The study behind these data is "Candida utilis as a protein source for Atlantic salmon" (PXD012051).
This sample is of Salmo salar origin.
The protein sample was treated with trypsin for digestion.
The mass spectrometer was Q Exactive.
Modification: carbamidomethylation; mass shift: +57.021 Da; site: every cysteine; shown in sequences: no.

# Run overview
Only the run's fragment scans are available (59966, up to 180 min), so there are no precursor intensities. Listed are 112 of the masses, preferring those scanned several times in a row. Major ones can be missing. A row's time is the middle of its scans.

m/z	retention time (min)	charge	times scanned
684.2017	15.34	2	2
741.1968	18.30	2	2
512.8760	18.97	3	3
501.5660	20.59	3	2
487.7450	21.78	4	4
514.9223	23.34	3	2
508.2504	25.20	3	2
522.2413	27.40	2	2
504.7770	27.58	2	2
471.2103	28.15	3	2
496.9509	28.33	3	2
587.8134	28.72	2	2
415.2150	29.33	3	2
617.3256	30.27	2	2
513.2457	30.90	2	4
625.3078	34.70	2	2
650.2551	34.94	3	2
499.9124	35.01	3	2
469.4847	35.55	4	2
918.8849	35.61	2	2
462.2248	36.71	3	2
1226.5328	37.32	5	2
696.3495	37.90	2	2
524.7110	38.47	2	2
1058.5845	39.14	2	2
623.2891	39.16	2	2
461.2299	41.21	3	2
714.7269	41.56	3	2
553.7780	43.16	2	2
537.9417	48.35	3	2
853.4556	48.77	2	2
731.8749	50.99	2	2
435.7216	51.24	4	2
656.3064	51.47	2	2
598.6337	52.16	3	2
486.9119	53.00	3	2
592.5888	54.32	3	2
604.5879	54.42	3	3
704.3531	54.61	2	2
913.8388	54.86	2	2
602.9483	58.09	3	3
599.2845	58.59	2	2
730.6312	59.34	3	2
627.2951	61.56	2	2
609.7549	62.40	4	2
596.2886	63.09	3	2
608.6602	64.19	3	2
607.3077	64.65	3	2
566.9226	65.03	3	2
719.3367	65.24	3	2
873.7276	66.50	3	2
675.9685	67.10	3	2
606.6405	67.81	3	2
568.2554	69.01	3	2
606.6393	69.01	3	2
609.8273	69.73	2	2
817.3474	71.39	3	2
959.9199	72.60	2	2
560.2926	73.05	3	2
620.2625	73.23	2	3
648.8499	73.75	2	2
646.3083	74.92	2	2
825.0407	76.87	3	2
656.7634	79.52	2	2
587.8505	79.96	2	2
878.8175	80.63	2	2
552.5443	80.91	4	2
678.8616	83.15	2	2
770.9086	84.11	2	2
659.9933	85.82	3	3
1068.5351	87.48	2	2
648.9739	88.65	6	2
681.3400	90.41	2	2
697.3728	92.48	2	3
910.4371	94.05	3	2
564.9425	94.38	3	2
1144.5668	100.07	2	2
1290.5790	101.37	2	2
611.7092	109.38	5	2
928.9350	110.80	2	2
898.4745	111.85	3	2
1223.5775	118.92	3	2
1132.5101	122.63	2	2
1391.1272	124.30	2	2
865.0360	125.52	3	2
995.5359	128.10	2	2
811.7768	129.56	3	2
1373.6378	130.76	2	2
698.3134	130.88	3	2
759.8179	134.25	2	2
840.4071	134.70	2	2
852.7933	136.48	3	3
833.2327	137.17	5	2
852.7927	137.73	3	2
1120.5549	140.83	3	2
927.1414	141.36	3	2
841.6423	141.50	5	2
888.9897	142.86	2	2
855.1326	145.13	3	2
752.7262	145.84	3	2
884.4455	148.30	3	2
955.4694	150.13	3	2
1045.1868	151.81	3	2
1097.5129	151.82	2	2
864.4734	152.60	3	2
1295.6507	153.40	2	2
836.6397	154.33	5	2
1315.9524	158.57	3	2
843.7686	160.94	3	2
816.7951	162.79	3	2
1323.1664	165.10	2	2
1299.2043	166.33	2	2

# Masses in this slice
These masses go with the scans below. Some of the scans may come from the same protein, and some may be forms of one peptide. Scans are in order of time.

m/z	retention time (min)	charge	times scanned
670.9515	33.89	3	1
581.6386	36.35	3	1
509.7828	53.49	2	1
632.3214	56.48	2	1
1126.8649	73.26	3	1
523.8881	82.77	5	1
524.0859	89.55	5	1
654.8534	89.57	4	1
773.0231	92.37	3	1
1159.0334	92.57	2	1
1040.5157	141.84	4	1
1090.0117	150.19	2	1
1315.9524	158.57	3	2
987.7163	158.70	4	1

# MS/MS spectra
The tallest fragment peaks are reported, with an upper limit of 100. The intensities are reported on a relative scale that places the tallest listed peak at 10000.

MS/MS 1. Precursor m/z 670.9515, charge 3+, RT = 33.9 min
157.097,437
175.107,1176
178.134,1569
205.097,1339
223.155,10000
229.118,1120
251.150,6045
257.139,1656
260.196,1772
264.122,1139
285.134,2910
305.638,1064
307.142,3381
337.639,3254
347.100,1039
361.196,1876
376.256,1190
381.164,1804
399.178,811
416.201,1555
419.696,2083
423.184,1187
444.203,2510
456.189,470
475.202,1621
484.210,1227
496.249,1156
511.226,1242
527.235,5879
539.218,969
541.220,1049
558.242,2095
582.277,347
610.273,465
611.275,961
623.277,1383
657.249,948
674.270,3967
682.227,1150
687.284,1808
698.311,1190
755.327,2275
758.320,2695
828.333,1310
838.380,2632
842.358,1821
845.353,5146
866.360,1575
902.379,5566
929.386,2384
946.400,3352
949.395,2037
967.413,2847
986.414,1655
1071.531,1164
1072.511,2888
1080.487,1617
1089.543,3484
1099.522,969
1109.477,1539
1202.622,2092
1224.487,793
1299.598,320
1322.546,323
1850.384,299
Sequence: HFNQM(+15.99)LDYTSAENHCK
Assignment confidence: 99%
Fragment matches: 229.118 (LD internal), 257.139 (a2), 264.122 (b4 2+), 285.134 (b2), 307.142 (y2), 337.639 (b5 2+), 381.164 (b3-H2O), 399.178 (b3), 423.184 (y7 2+), 444.203 (y3), 527.235 (b4), 539.218 (M(+15.99)LDY internal), 541.220 (y4-NH3), 558.242 (y4), 610.273 (b5-CH4SO), 657.249 (b5-NH3), 674.270 (b5), 687.284 (y5), 758.320 (y6), 828.333 (y7-NH3), 838.380 (b7-CH4SO), 845.353 (y7), 902.379 (b7), 929.386 (y8-NH3), 946.400 (y8), 1109.477 (y9), 1224.487 (y10)
Probable co-eluting peptide: HIQEDENTLIK/2 at m/z 670.35, with 251.150 (b2), 260.196 (y2), 623.277 (b5), 866.360 (b7), 967.413 (b8), 1080.487 (b9), 1089.543 (y9), 1202.622 (y10)

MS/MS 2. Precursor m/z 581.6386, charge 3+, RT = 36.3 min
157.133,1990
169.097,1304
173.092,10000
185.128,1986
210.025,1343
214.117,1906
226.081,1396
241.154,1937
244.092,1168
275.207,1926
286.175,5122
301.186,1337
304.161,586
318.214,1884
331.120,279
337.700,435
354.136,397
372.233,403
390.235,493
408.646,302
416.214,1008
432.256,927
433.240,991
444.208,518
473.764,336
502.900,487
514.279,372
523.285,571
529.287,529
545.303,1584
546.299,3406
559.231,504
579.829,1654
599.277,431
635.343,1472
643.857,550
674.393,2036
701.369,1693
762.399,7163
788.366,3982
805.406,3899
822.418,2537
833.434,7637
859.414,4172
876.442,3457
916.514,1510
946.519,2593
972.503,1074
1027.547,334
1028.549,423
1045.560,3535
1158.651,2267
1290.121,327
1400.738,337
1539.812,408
Sequence: VNENQLEELKNKER
Assignment confidence: 99%
Fragment matches: 214.117 (b2), 304.161 (y2), 337.700 (y5 2+), 432.256 (y3), 514.279 (y8-H2O 2+), 523.285 (y8 2+), 546.299 (y4), 579.829 (y9 2+), 635.343 (y10-NH3 2+), 643.857 (y10 2+), 674.393 (y5), 822.418 (y13 2+), 916.514 (y7), 1027.547 (y8-H2O), 1028.549 (y8-NH3), 1045.560 (y8), 1158.651 (y9), 1400.738 (y11)

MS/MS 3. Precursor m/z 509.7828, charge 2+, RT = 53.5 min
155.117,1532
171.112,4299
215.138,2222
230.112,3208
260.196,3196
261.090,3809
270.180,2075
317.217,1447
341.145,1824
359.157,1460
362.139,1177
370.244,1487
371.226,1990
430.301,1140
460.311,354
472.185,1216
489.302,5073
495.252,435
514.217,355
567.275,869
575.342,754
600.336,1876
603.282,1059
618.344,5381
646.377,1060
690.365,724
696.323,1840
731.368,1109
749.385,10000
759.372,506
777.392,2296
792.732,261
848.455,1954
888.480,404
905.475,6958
Sequence: LGVMETQLK
Assignment confidence: 99%
Fragment matches: 171.112 (b2), 230.112 (TQ internal), 260.196 (y2), 261.090 (ME internal), 270.180 (b3), 341.145 (ETQ-H2O internal), 359.157 (ETQ internal), 362.139 (MET internal), 370.244 (y3-H2O), 371.226 (y3-NH3), 489.302 (y4), 600.336 (y5-H2O), 618.344 (y5), 731.368 (y6-H2O), 749.385 (y6), 759.372 (b7), 848.455 (y7), 905.475 (y8)
Probable co-eluting peptide: ELSDDLTVK/2 at m/z 510.27, with 460.311 (y4), 575.342 (y5), 690.365 (y6), 777.392 (y7)

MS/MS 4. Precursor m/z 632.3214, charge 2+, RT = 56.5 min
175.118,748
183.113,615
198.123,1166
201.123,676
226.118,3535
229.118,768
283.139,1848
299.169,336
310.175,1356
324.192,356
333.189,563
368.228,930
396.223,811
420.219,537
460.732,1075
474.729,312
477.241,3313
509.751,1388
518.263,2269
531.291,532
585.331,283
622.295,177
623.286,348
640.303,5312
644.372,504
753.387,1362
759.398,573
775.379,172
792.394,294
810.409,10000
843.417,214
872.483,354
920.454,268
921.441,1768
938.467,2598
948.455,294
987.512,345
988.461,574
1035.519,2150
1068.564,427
Sequence: LDPQGLYGSASR
Assignment confidence: 75%
Fragment matches: 175.118 (y1), 198.123 (PQ-CO internal), 201.123 (a2), 226.118 (PQ internal), 229.118 (b2), 283.139 (PQG internal), 299.169 (QGL internal), 333.189 (y3), 396.223 (PQGL internal), 420.219 (y4), 460.732 (y9-H2O 2+), 477.241 (y5), 509.751 (y10-NH3 2+), 518.263 (y10 2+), 622.295 (y6-H2O), 640.303 (y6), 753.387 (y7), 792.394 (y8-H2O), 810.409 (y8), 920.454 (y9-H2O), 921.441 (y9-NH3), 938.467 (y9), 1035.519 (y10)

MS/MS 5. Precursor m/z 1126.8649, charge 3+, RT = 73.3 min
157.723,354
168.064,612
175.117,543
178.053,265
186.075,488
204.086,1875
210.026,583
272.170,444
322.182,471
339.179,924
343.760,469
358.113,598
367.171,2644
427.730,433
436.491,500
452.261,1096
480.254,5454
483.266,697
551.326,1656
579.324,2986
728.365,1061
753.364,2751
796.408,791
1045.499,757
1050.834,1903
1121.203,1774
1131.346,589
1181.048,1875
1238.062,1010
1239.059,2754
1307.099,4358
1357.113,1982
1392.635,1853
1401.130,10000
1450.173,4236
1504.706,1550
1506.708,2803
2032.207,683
Sequence: TGAHLVSTHNAEENNALDEFTQWSSRPNPR
Assignment confidence: 90%
Fragment matches: 175.117 (y1), 272.170 (y2), 339.179 (a4), 367.171 (b4), 452.261 (a5), 480.254 (b5), 483.266 (y4), 551.326 (a6), 579.324 (b6), 796.408 (y7-NH3), 1181.048 (y20 2+), 1238.062 (y21 2+), 1357.113 (y23 2+), 1450.173 (y25 2+), 1504.706 (y12), 1506.708 (y26 2+)

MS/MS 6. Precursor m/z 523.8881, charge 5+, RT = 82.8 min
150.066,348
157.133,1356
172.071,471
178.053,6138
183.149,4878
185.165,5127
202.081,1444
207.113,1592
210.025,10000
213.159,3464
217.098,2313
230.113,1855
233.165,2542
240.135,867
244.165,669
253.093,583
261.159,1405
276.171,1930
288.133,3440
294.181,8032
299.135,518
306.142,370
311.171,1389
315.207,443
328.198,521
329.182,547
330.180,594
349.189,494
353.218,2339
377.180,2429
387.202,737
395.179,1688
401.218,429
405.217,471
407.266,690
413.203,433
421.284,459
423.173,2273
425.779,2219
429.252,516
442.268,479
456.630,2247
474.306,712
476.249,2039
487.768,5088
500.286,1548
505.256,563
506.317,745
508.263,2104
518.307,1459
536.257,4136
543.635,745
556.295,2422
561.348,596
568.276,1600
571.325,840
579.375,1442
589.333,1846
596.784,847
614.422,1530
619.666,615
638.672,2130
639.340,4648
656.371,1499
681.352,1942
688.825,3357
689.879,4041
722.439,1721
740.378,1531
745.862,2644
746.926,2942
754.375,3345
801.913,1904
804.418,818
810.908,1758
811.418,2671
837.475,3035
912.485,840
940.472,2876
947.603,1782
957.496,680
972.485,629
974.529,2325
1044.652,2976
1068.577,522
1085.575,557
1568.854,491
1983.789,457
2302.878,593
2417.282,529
Sequence: VIFSAALGGNGHIGPIHHDTTLIFK
Assignment confidence: 99%
Fragment matches: 185.165 (a2), 213.159 (b2), 230.113 (SAA internal), 276.171 (y2-H2O), 288.133 (FSA-H2O internal), 294.181 (y2), 306.142 (FSA internal), 353.218 (y6-NH3 2+), 377.180 (FSAA internal), 407.266 (y3), 429.252 (b4-H2O), 487.768 (y8 2+), 500.286 (b5-H2O), 518.307 (b5), 543.635 (y14 3+), 556.295 (y9 2+), 571.325 (b6-H2O), 589.333 (b6), 619.666 (y17 3+), 638.672 (y18 3+), 639.340 (b14-NH3 2+), 681.352 (y12-NH3 2+), 689.879 (y12 2+), 722.439 (y6), 837.475 (y7), 912.485 (b10-H2O), 957.496 (y18 2+), 974.529 (y8)

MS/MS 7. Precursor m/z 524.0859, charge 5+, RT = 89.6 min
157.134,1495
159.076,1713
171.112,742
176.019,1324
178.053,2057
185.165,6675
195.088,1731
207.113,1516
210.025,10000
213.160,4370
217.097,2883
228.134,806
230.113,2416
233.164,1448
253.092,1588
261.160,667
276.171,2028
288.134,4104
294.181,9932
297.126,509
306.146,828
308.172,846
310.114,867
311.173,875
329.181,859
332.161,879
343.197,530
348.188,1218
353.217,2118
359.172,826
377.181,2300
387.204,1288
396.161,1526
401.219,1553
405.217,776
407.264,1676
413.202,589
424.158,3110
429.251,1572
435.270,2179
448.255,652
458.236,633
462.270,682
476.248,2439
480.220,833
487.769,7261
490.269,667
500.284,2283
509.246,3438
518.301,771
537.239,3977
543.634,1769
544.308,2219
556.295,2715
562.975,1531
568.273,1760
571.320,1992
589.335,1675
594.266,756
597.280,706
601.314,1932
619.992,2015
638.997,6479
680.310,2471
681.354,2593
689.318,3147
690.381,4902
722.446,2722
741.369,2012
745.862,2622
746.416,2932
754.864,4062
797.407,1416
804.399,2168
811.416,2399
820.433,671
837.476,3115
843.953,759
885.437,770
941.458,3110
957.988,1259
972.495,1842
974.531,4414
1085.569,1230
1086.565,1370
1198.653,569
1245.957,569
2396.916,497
Against scan 6, this peptide measures about 0.99 Da heavier. Shared peaks include that scan's y2, y3, y6, y7, y8, y8 2+, y9 2+ and y14 3+. Moved by the same mass, divided by the ion's charge: scan 6's y17 3+ to 619.992, y18 2+ to 957.988, y18 3+ to 638.997.
Sequence: VIFSAALGGN(+0.98)GHIGPIHHDTTLIFK
Assignment confidence: 50%
Fragment matches: 185.165 (a2), 213.160 (b2), 228.134 (LGG internal), 230.113 (SAA internal), 276.171 (y2-H2O), 288.134 (FSA-H2O internal), 294.181 (y2), 306.146 (FSA internal), 308.172 (GHI internal), 310.114 (N(+0.98)GH internal), 343.197 (SAAL internal), 353.217 (y6-NH3 2+), 377.181 (FSAA internal), 407.264 (y3), 429.251 (b4-H2O), 487.769 (y8 2+), 500.284 (b5-H2O), 518.301 (b5), 543.634 (y14 3+), 556.295 (y9 2+), 571.320 (b6-H2O), 589.335 (b6), 619.992 (y17 3+), 638.997 (y18 3+), 681.354 (y12-NH3 2+), 722.446 (y6), 746.416 (y13 2+), 820.433 (y7-NH3), 837.476 (y7), 957.988 (y18 2+), 974.531 (y8), 1085.569 (y21 2+)

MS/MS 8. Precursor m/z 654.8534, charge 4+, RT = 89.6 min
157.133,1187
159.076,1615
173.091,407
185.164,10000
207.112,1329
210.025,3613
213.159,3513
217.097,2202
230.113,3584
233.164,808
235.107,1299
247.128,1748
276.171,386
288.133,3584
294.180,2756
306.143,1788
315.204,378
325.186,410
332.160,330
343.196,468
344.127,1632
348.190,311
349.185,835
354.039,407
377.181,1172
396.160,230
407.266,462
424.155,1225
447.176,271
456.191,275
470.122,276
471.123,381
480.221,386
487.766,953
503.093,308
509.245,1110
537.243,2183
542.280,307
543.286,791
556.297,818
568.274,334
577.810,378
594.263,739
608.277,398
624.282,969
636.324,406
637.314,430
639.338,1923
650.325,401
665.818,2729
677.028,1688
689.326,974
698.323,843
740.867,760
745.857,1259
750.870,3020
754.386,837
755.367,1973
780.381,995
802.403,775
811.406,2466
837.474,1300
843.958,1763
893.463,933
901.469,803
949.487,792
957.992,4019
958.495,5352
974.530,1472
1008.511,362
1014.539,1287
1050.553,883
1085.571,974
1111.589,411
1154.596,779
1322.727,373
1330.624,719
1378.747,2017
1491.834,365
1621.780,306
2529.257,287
Against scan 6, this peptide measures about 0.98 Da heavier. Recurring here: that scan's b2, y2, y3, y7, y8, y8 2+ and y9 2+. Shifted by that mass, divided by the ion's charge: that scan's y18 2+ to 957.992.
Sequence: VIFSAALGGN(+0.98)GHIGPIHHDTTLIFK
Assignment confidence: 70%
Fragment matches: 185.164 (a2), 213.159 (b2), 230.113 (SAA internal), 276.171 (y2-H2O), 288.133 (FSA-H2O internal), 294.180 (y2), 306.143 (FSA internal), 343.196 (SAAL internal), 348.190 (IFS internal), 377.181 (FSAA internal), 407.266 (y3), 487.766 (y8 2+), 556.297 (y9 2+), 639.338 (b14-H2O 2+), 837.474 (y7), 949.487 (y18-NH3 2+), 957.992 (y18 2+), 958.495 (y18 2+ isotope), 974.530 (y8), 1014.539 (y19 2+), 1085.571 (y21 2+), 1111.589 (y9), 1378.747 (y12), 1491.834 (y13)

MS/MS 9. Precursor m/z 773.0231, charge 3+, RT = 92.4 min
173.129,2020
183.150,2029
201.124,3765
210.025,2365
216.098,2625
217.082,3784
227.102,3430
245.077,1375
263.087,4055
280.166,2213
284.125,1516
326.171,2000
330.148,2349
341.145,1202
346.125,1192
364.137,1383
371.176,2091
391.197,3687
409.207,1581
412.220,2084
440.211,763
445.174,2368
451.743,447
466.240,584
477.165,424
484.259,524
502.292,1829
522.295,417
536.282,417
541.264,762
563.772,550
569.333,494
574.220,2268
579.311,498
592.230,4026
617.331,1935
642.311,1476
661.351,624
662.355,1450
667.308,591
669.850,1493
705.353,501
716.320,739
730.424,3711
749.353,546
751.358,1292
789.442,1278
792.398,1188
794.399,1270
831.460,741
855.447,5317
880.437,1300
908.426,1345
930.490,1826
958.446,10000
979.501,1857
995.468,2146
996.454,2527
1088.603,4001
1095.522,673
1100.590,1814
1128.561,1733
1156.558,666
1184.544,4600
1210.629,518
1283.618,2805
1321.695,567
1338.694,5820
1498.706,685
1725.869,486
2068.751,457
Sequence: VEDTDRLEPEVSQLNPMTDE
Assignment confidence: 90%
Fragment matches: 201.124 (a2), 245.077 (y2-H2O), 263.087 (y2), 326.171 (PEV internal), 330.148 (PMT internal), 346.125 (y3-H2O), 364.137 (y3), 445.174 (PMTD internal), 477.165 (y4-H2O), 541.264 (PEVSQ internal), 574.220 (y5-H2O), 592.230 (y5), 642.311 (b11 2+), 716.320 (b6), 958.446 (b8), 1156.558 (a10), 1184.544 (b10), 1283.618 (b11), 1498.706 (b13)

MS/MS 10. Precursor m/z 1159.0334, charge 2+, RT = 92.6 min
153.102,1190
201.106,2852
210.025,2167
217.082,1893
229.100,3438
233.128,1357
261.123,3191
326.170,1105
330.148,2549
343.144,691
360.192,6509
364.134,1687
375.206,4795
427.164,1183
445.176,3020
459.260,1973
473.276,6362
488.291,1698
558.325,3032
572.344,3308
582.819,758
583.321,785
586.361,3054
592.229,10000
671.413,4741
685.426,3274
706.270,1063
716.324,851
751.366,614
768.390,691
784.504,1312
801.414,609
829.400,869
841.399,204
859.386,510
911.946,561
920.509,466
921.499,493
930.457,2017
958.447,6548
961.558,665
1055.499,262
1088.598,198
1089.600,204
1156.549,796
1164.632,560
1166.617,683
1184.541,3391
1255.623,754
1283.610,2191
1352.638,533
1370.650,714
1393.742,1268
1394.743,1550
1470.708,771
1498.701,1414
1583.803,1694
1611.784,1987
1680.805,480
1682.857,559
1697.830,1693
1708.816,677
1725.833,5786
Same neutral mass as scan 9, at another charge and at about the same time. The peaks in common include scan 9's b6, b8, b10, b11, b13, y3 and y5.
Sequence: VEDTDRLEPEVSQLNPMTDE
Assignment confidence: 99%
Fragment matches: 326.170 (PEV internal), 330.148 (PMT internal), 343.144 (NPM internal), 364.134 (y3), 445.176 (PMTD internal), 592.229 (y5), 706.270 (y6), 716.324 (b6), 801.414 (a7), 829.400 (b7), 911.946 (b16 2+), 930.457 (a8), 958.447 (b8), 1055.499 (b9), 1156.549 (a10), 1184.541 (b10), 1255.623 (a11), 1283.610 (b11), 1352.638 (b12-H2O), 1370.650 (b12), 1470.708 (a13), 1498.701 (b13), 1611.784 (b14), 1697.830 (a15), 1725.833 (b15)

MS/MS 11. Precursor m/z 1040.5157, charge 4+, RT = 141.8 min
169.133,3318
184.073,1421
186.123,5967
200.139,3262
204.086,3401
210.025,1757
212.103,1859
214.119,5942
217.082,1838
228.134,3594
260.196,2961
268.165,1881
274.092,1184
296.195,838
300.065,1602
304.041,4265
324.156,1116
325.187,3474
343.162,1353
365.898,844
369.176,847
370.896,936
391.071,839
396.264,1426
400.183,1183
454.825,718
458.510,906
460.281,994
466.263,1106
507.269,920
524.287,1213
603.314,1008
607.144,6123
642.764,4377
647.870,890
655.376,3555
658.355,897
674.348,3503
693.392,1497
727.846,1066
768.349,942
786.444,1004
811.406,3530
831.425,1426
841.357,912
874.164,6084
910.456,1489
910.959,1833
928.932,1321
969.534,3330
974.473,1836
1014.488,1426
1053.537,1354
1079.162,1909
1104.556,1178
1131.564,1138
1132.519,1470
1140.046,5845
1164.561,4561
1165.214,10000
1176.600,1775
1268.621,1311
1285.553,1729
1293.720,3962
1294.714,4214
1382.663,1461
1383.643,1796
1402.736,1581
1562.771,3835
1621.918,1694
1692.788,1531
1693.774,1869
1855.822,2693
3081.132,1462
Sequence: NVITNIGSAYNPSTGVFAAPVAGVYYFNFFYHAGGNEVK isolated at M+3
Assignment confidence: 85%
Competing matches: NVITNIGSAYN(+0.98)PSTGVFAAPVAGVYYFNFFYHAGGNEVK isolated at M+2, 5%
The extra dalton could be deamidation or an isotope peak.
Fragment matches for the leading candidate: 186.123 (a2), 214.119 (b2), 228.134 (VAG internal), 268.165 (APV internal), 325.187 (PVAG internal), 343.162 (NEV internal), 400.183 (NPST internal), 524.287 (b5-H2O), 603.314 (y6), 655.376 (b6), 674.348 (y7), 811.406 (y8), 974.473 (y9), 1140.046 (y20 2+), 1268.621 (y11), 1382.663 (y12), 1692.788 (y14), 1855.822 (y15)

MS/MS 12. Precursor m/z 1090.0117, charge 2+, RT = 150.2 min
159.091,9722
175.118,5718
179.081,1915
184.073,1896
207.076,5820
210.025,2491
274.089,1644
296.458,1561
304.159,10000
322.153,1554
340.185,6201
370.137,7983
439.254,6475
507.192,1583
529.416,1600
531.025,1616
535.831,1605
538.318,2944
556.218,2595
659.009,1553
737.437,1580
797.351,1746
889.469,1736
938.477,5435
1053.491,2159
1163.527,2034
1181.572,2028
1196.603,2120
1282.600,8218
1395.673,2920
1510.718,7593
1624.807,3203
Sequence: IAVSCHDLTFSLQGCANER isolated at M+1
Assignment confidence: 70%
Fragment matches: 175.118 (y1), 304.159 (y2), 1163.527 (y10-H2O), 1282.600 (y11), 1395.673 (y12), 1510.718 (y13)

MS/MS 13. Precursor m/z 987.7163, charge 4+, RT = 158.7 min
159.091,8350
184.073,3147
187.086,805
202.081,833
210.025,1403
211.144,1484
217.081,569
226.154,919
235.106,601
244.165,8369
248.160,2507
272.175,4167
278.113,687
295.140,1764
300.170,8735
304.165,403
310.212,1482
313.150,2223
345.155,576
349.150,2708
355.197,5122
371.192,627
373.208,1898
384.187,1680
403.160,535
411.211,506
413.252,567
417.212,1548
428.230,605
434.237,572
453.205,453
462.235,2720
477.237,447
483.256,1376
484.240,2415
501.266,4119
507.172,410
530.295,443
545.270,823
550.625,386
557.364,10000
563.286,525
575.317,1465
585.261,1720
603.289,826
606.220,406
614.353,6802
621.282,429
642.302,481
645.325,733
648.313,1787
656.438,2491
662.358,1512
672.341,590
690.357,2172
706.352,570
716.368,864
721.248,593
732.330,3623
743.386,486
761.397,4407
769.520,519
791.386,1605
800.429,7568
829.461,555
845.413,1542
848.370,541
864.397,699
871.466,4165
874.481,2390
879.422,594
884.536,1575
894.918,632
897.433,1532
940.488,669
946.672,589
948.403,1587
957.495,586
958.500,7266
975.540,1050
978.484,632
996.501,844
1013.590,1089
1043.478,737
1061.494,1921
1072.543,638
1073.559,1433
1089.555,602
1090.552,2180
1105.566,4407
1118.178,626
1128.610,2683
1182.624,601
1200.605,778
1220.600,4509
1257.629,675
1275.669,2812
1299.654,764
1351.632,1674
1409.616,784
Sequence: IWLGGYALTDPSQASNFLWTDGSNMDFSAWIQEPK isolated at M+2
Assignment confidence: 75%
Competing matches: IWLGGYALTDPSQASN(+0.98)FLWTDGSNMDFSAWIQEPK isolated at M+1, 10%; IWLGGYALTDPSQASNFLWTDGSN(+0.98)MDFSAWIQEPK isolated at M+1, 10%
The extra dalton could be deamidation or an isotope peak.
Fragment matches for the leading candidate: 159.091 (W immonium), 184.073 (SN-H2O internal), 202.081 (SN internal), 217.081 (TD internal), 226.154 (y2-H2O), 235.106 (YA internal), 244.165 (y2), 272.175 (a2), 278.113 (GGY internal), 295.140 (PSQ-H2O internal), 300.170 (b2), 313.150 (PSQ internal), 345.155 (SAW internal), 349.150 (SNF internal), 355.197 (y3-H2O), 371.192 (IQE internal), 373.208 (y3), 384.187 (PSQA internal), 403.160 (WTD internal), 413.252 (b3), 428.230 (WIQ internal), 462.235 (SNFL internal), 483.256 (y4-H2O), 484.240 (y4-NH3), 501.266 (y4), 585.261 (PSQASN internal), 614.353 (y5), 690.357 (b6), 743.386 (b7-H2O), 761.397 (b7), 800.429 (y6), 871.466 (y7), 874.481 (b8), 940.488 (y8-H2O), 958.500 (y8), 1072.543 (b10-H2O), 1090.552 (b10), 1105.566 (y9), 1220.600 (y10), 1351.632 (y11)

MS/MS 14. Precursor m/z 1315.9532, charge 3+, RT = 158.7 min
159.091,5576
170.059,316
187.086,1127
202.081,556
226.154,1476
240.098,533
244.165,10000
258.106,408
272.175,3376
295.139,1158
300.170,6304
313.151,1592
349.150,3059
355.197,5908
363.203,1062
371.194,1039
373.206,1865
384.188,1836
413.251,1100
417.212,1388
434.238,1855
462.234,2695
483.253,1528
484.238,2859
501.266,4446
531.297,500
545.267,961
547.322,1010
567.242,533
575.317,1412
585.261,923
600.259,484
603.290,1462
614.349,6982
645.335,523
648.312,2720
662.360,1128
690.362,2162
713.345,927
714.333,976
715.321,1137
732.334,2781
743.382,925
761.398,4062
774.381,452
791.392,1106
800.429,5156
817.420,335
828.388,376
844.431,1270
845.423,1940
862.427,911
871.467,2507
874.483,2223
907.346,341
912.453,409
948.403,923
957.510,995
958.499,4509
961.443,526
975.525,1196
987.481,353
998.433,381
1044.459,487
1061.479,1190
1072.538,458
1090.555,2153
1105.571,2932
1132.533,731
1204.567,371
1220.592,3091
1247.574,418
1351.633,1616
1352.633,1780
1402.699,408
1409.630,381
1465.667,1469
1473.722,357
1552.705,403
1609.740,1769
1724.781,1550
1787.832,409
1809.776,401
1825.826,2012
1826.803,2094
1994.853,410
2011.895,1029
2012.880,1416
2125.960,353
Sequence: IWLGGYALTDPSQASNFLWTDGSNMDFSAWIQEPK
Assignment confidence: 99%
Fragment matches: 159.091 (W immonium), 202.081 (SN internal), 226.154 (y2-H2O), 240.098 (QE-H2O internal), 244.165 (y2), 258.106 (QE internal), 272.175 (a2), 295.139 (PSQ-H2O internal), 300.170 (b2), 313.151 (PSQ internal), 349.150 (SNF internal), 355.197 (y3-H2O), 371.194 (IQE internal), 373.206 (y3), 384.188 (PSQA internal), 413.251 (b3), 462.234 (SNFL internal), 483.253 (y4-H2O), 484.238 (y4-NH3), 501.266 (y4), 585.261 (PSQASN internal), 614.349 (y5), 690.362 (b6), 743.382 (b7-H2O), 761.398 (b7), 800.429 (y6), 871.467 (y7), 874.483 (b8), 957.510 (b9-H2O), 958.499 (y8), 975.525 (b9), 1072.538 (b10-H2O), 1090.555 (b10), 1105.571 (y9), 1220.592 (y10), 1351.633 (y11), 1352.633 (y11 isotope), 1402.699 (b13), 1465.667 (y12), 1473.722 (b14), 1552.705 (y13), 1609.740 (y14), 1994.853 (y17-NH3), 2011.895 (y17)

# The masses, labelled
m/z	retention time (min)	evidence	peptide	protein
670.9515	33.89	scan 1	HFNQM(+15.99)LDYTSAENHCK	Lectin (A0A1S3QVR5)
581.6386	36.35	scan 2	VNENQLEELKNKER	C1QL4
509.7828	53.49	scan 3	LGVMETQLK	C1QL4
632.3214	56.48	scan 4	LDPQGLYGSASR (uncertain)	-
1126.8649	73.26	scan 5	TGAHLVSTHNAEENNALDEFTQWSSRPNPR	Lectin (A0A1S3QVR5)
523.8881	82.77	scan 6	VIFSAALGGNGHIGPIHHDTTLIFK	C1QL4
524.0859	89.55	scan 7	VIFSAALGGN(+0.98)GHIGPIHHDTTLIFK (uncertain)	C1QL4, if the peptide is right
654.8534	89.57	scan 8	VIFSAALGGN(+0.98)GHIGPIHHDTTLIFK (uncertain)	C1QL4, if the peptide is right
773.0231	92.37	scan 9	VEDTDRLEPEVSQLNPMTDE	Lectin (A0A1S3QVR5)
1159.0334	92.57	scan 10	VEDTDRLEPEVSQLNPMTDE	Lectin (A0A1S3QVR5)
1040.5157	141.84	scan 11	NVITNIGSAYNPSTGVFAAPVAGVYYFNFFYHAGGNEVK isolated at M+3	C1QL4
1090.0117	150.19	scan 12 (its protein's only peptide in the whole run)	IAVSCHDLTFSLQGCANER isolated at M+1 (uncertain)	dock11, if the peptide is right (rests on one peptide)
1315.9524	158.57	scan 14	IWLGGYALTDPSQASNFLWTDGSNMDFSAWIQEPK	Lectin (A0A1S3QVR5)
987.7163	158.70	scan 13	IWLGGYALTDPSQASNFLWTDGSNMDFSAWIQEPK isolated at M+2 (uncertain)	Lectin (A0A1S3QVR5)

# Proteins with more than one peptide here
- Scans 1, 5, 9, 10, 13 and 14: 4 peptides of Lectin (LOC106597314, A0A1S3QVR5). These scans cover residues 56-71, 75-139 and 182-201 of its 201 residues.
- Scans 2, 3, 6 and 11: 4 peptides of Complement C1q-like protein 4 (C1QL4, B9EPU5). These scans cover residues 68-90 and 93-156 of its 224 residues. Scans 7 and 8 may belong here too.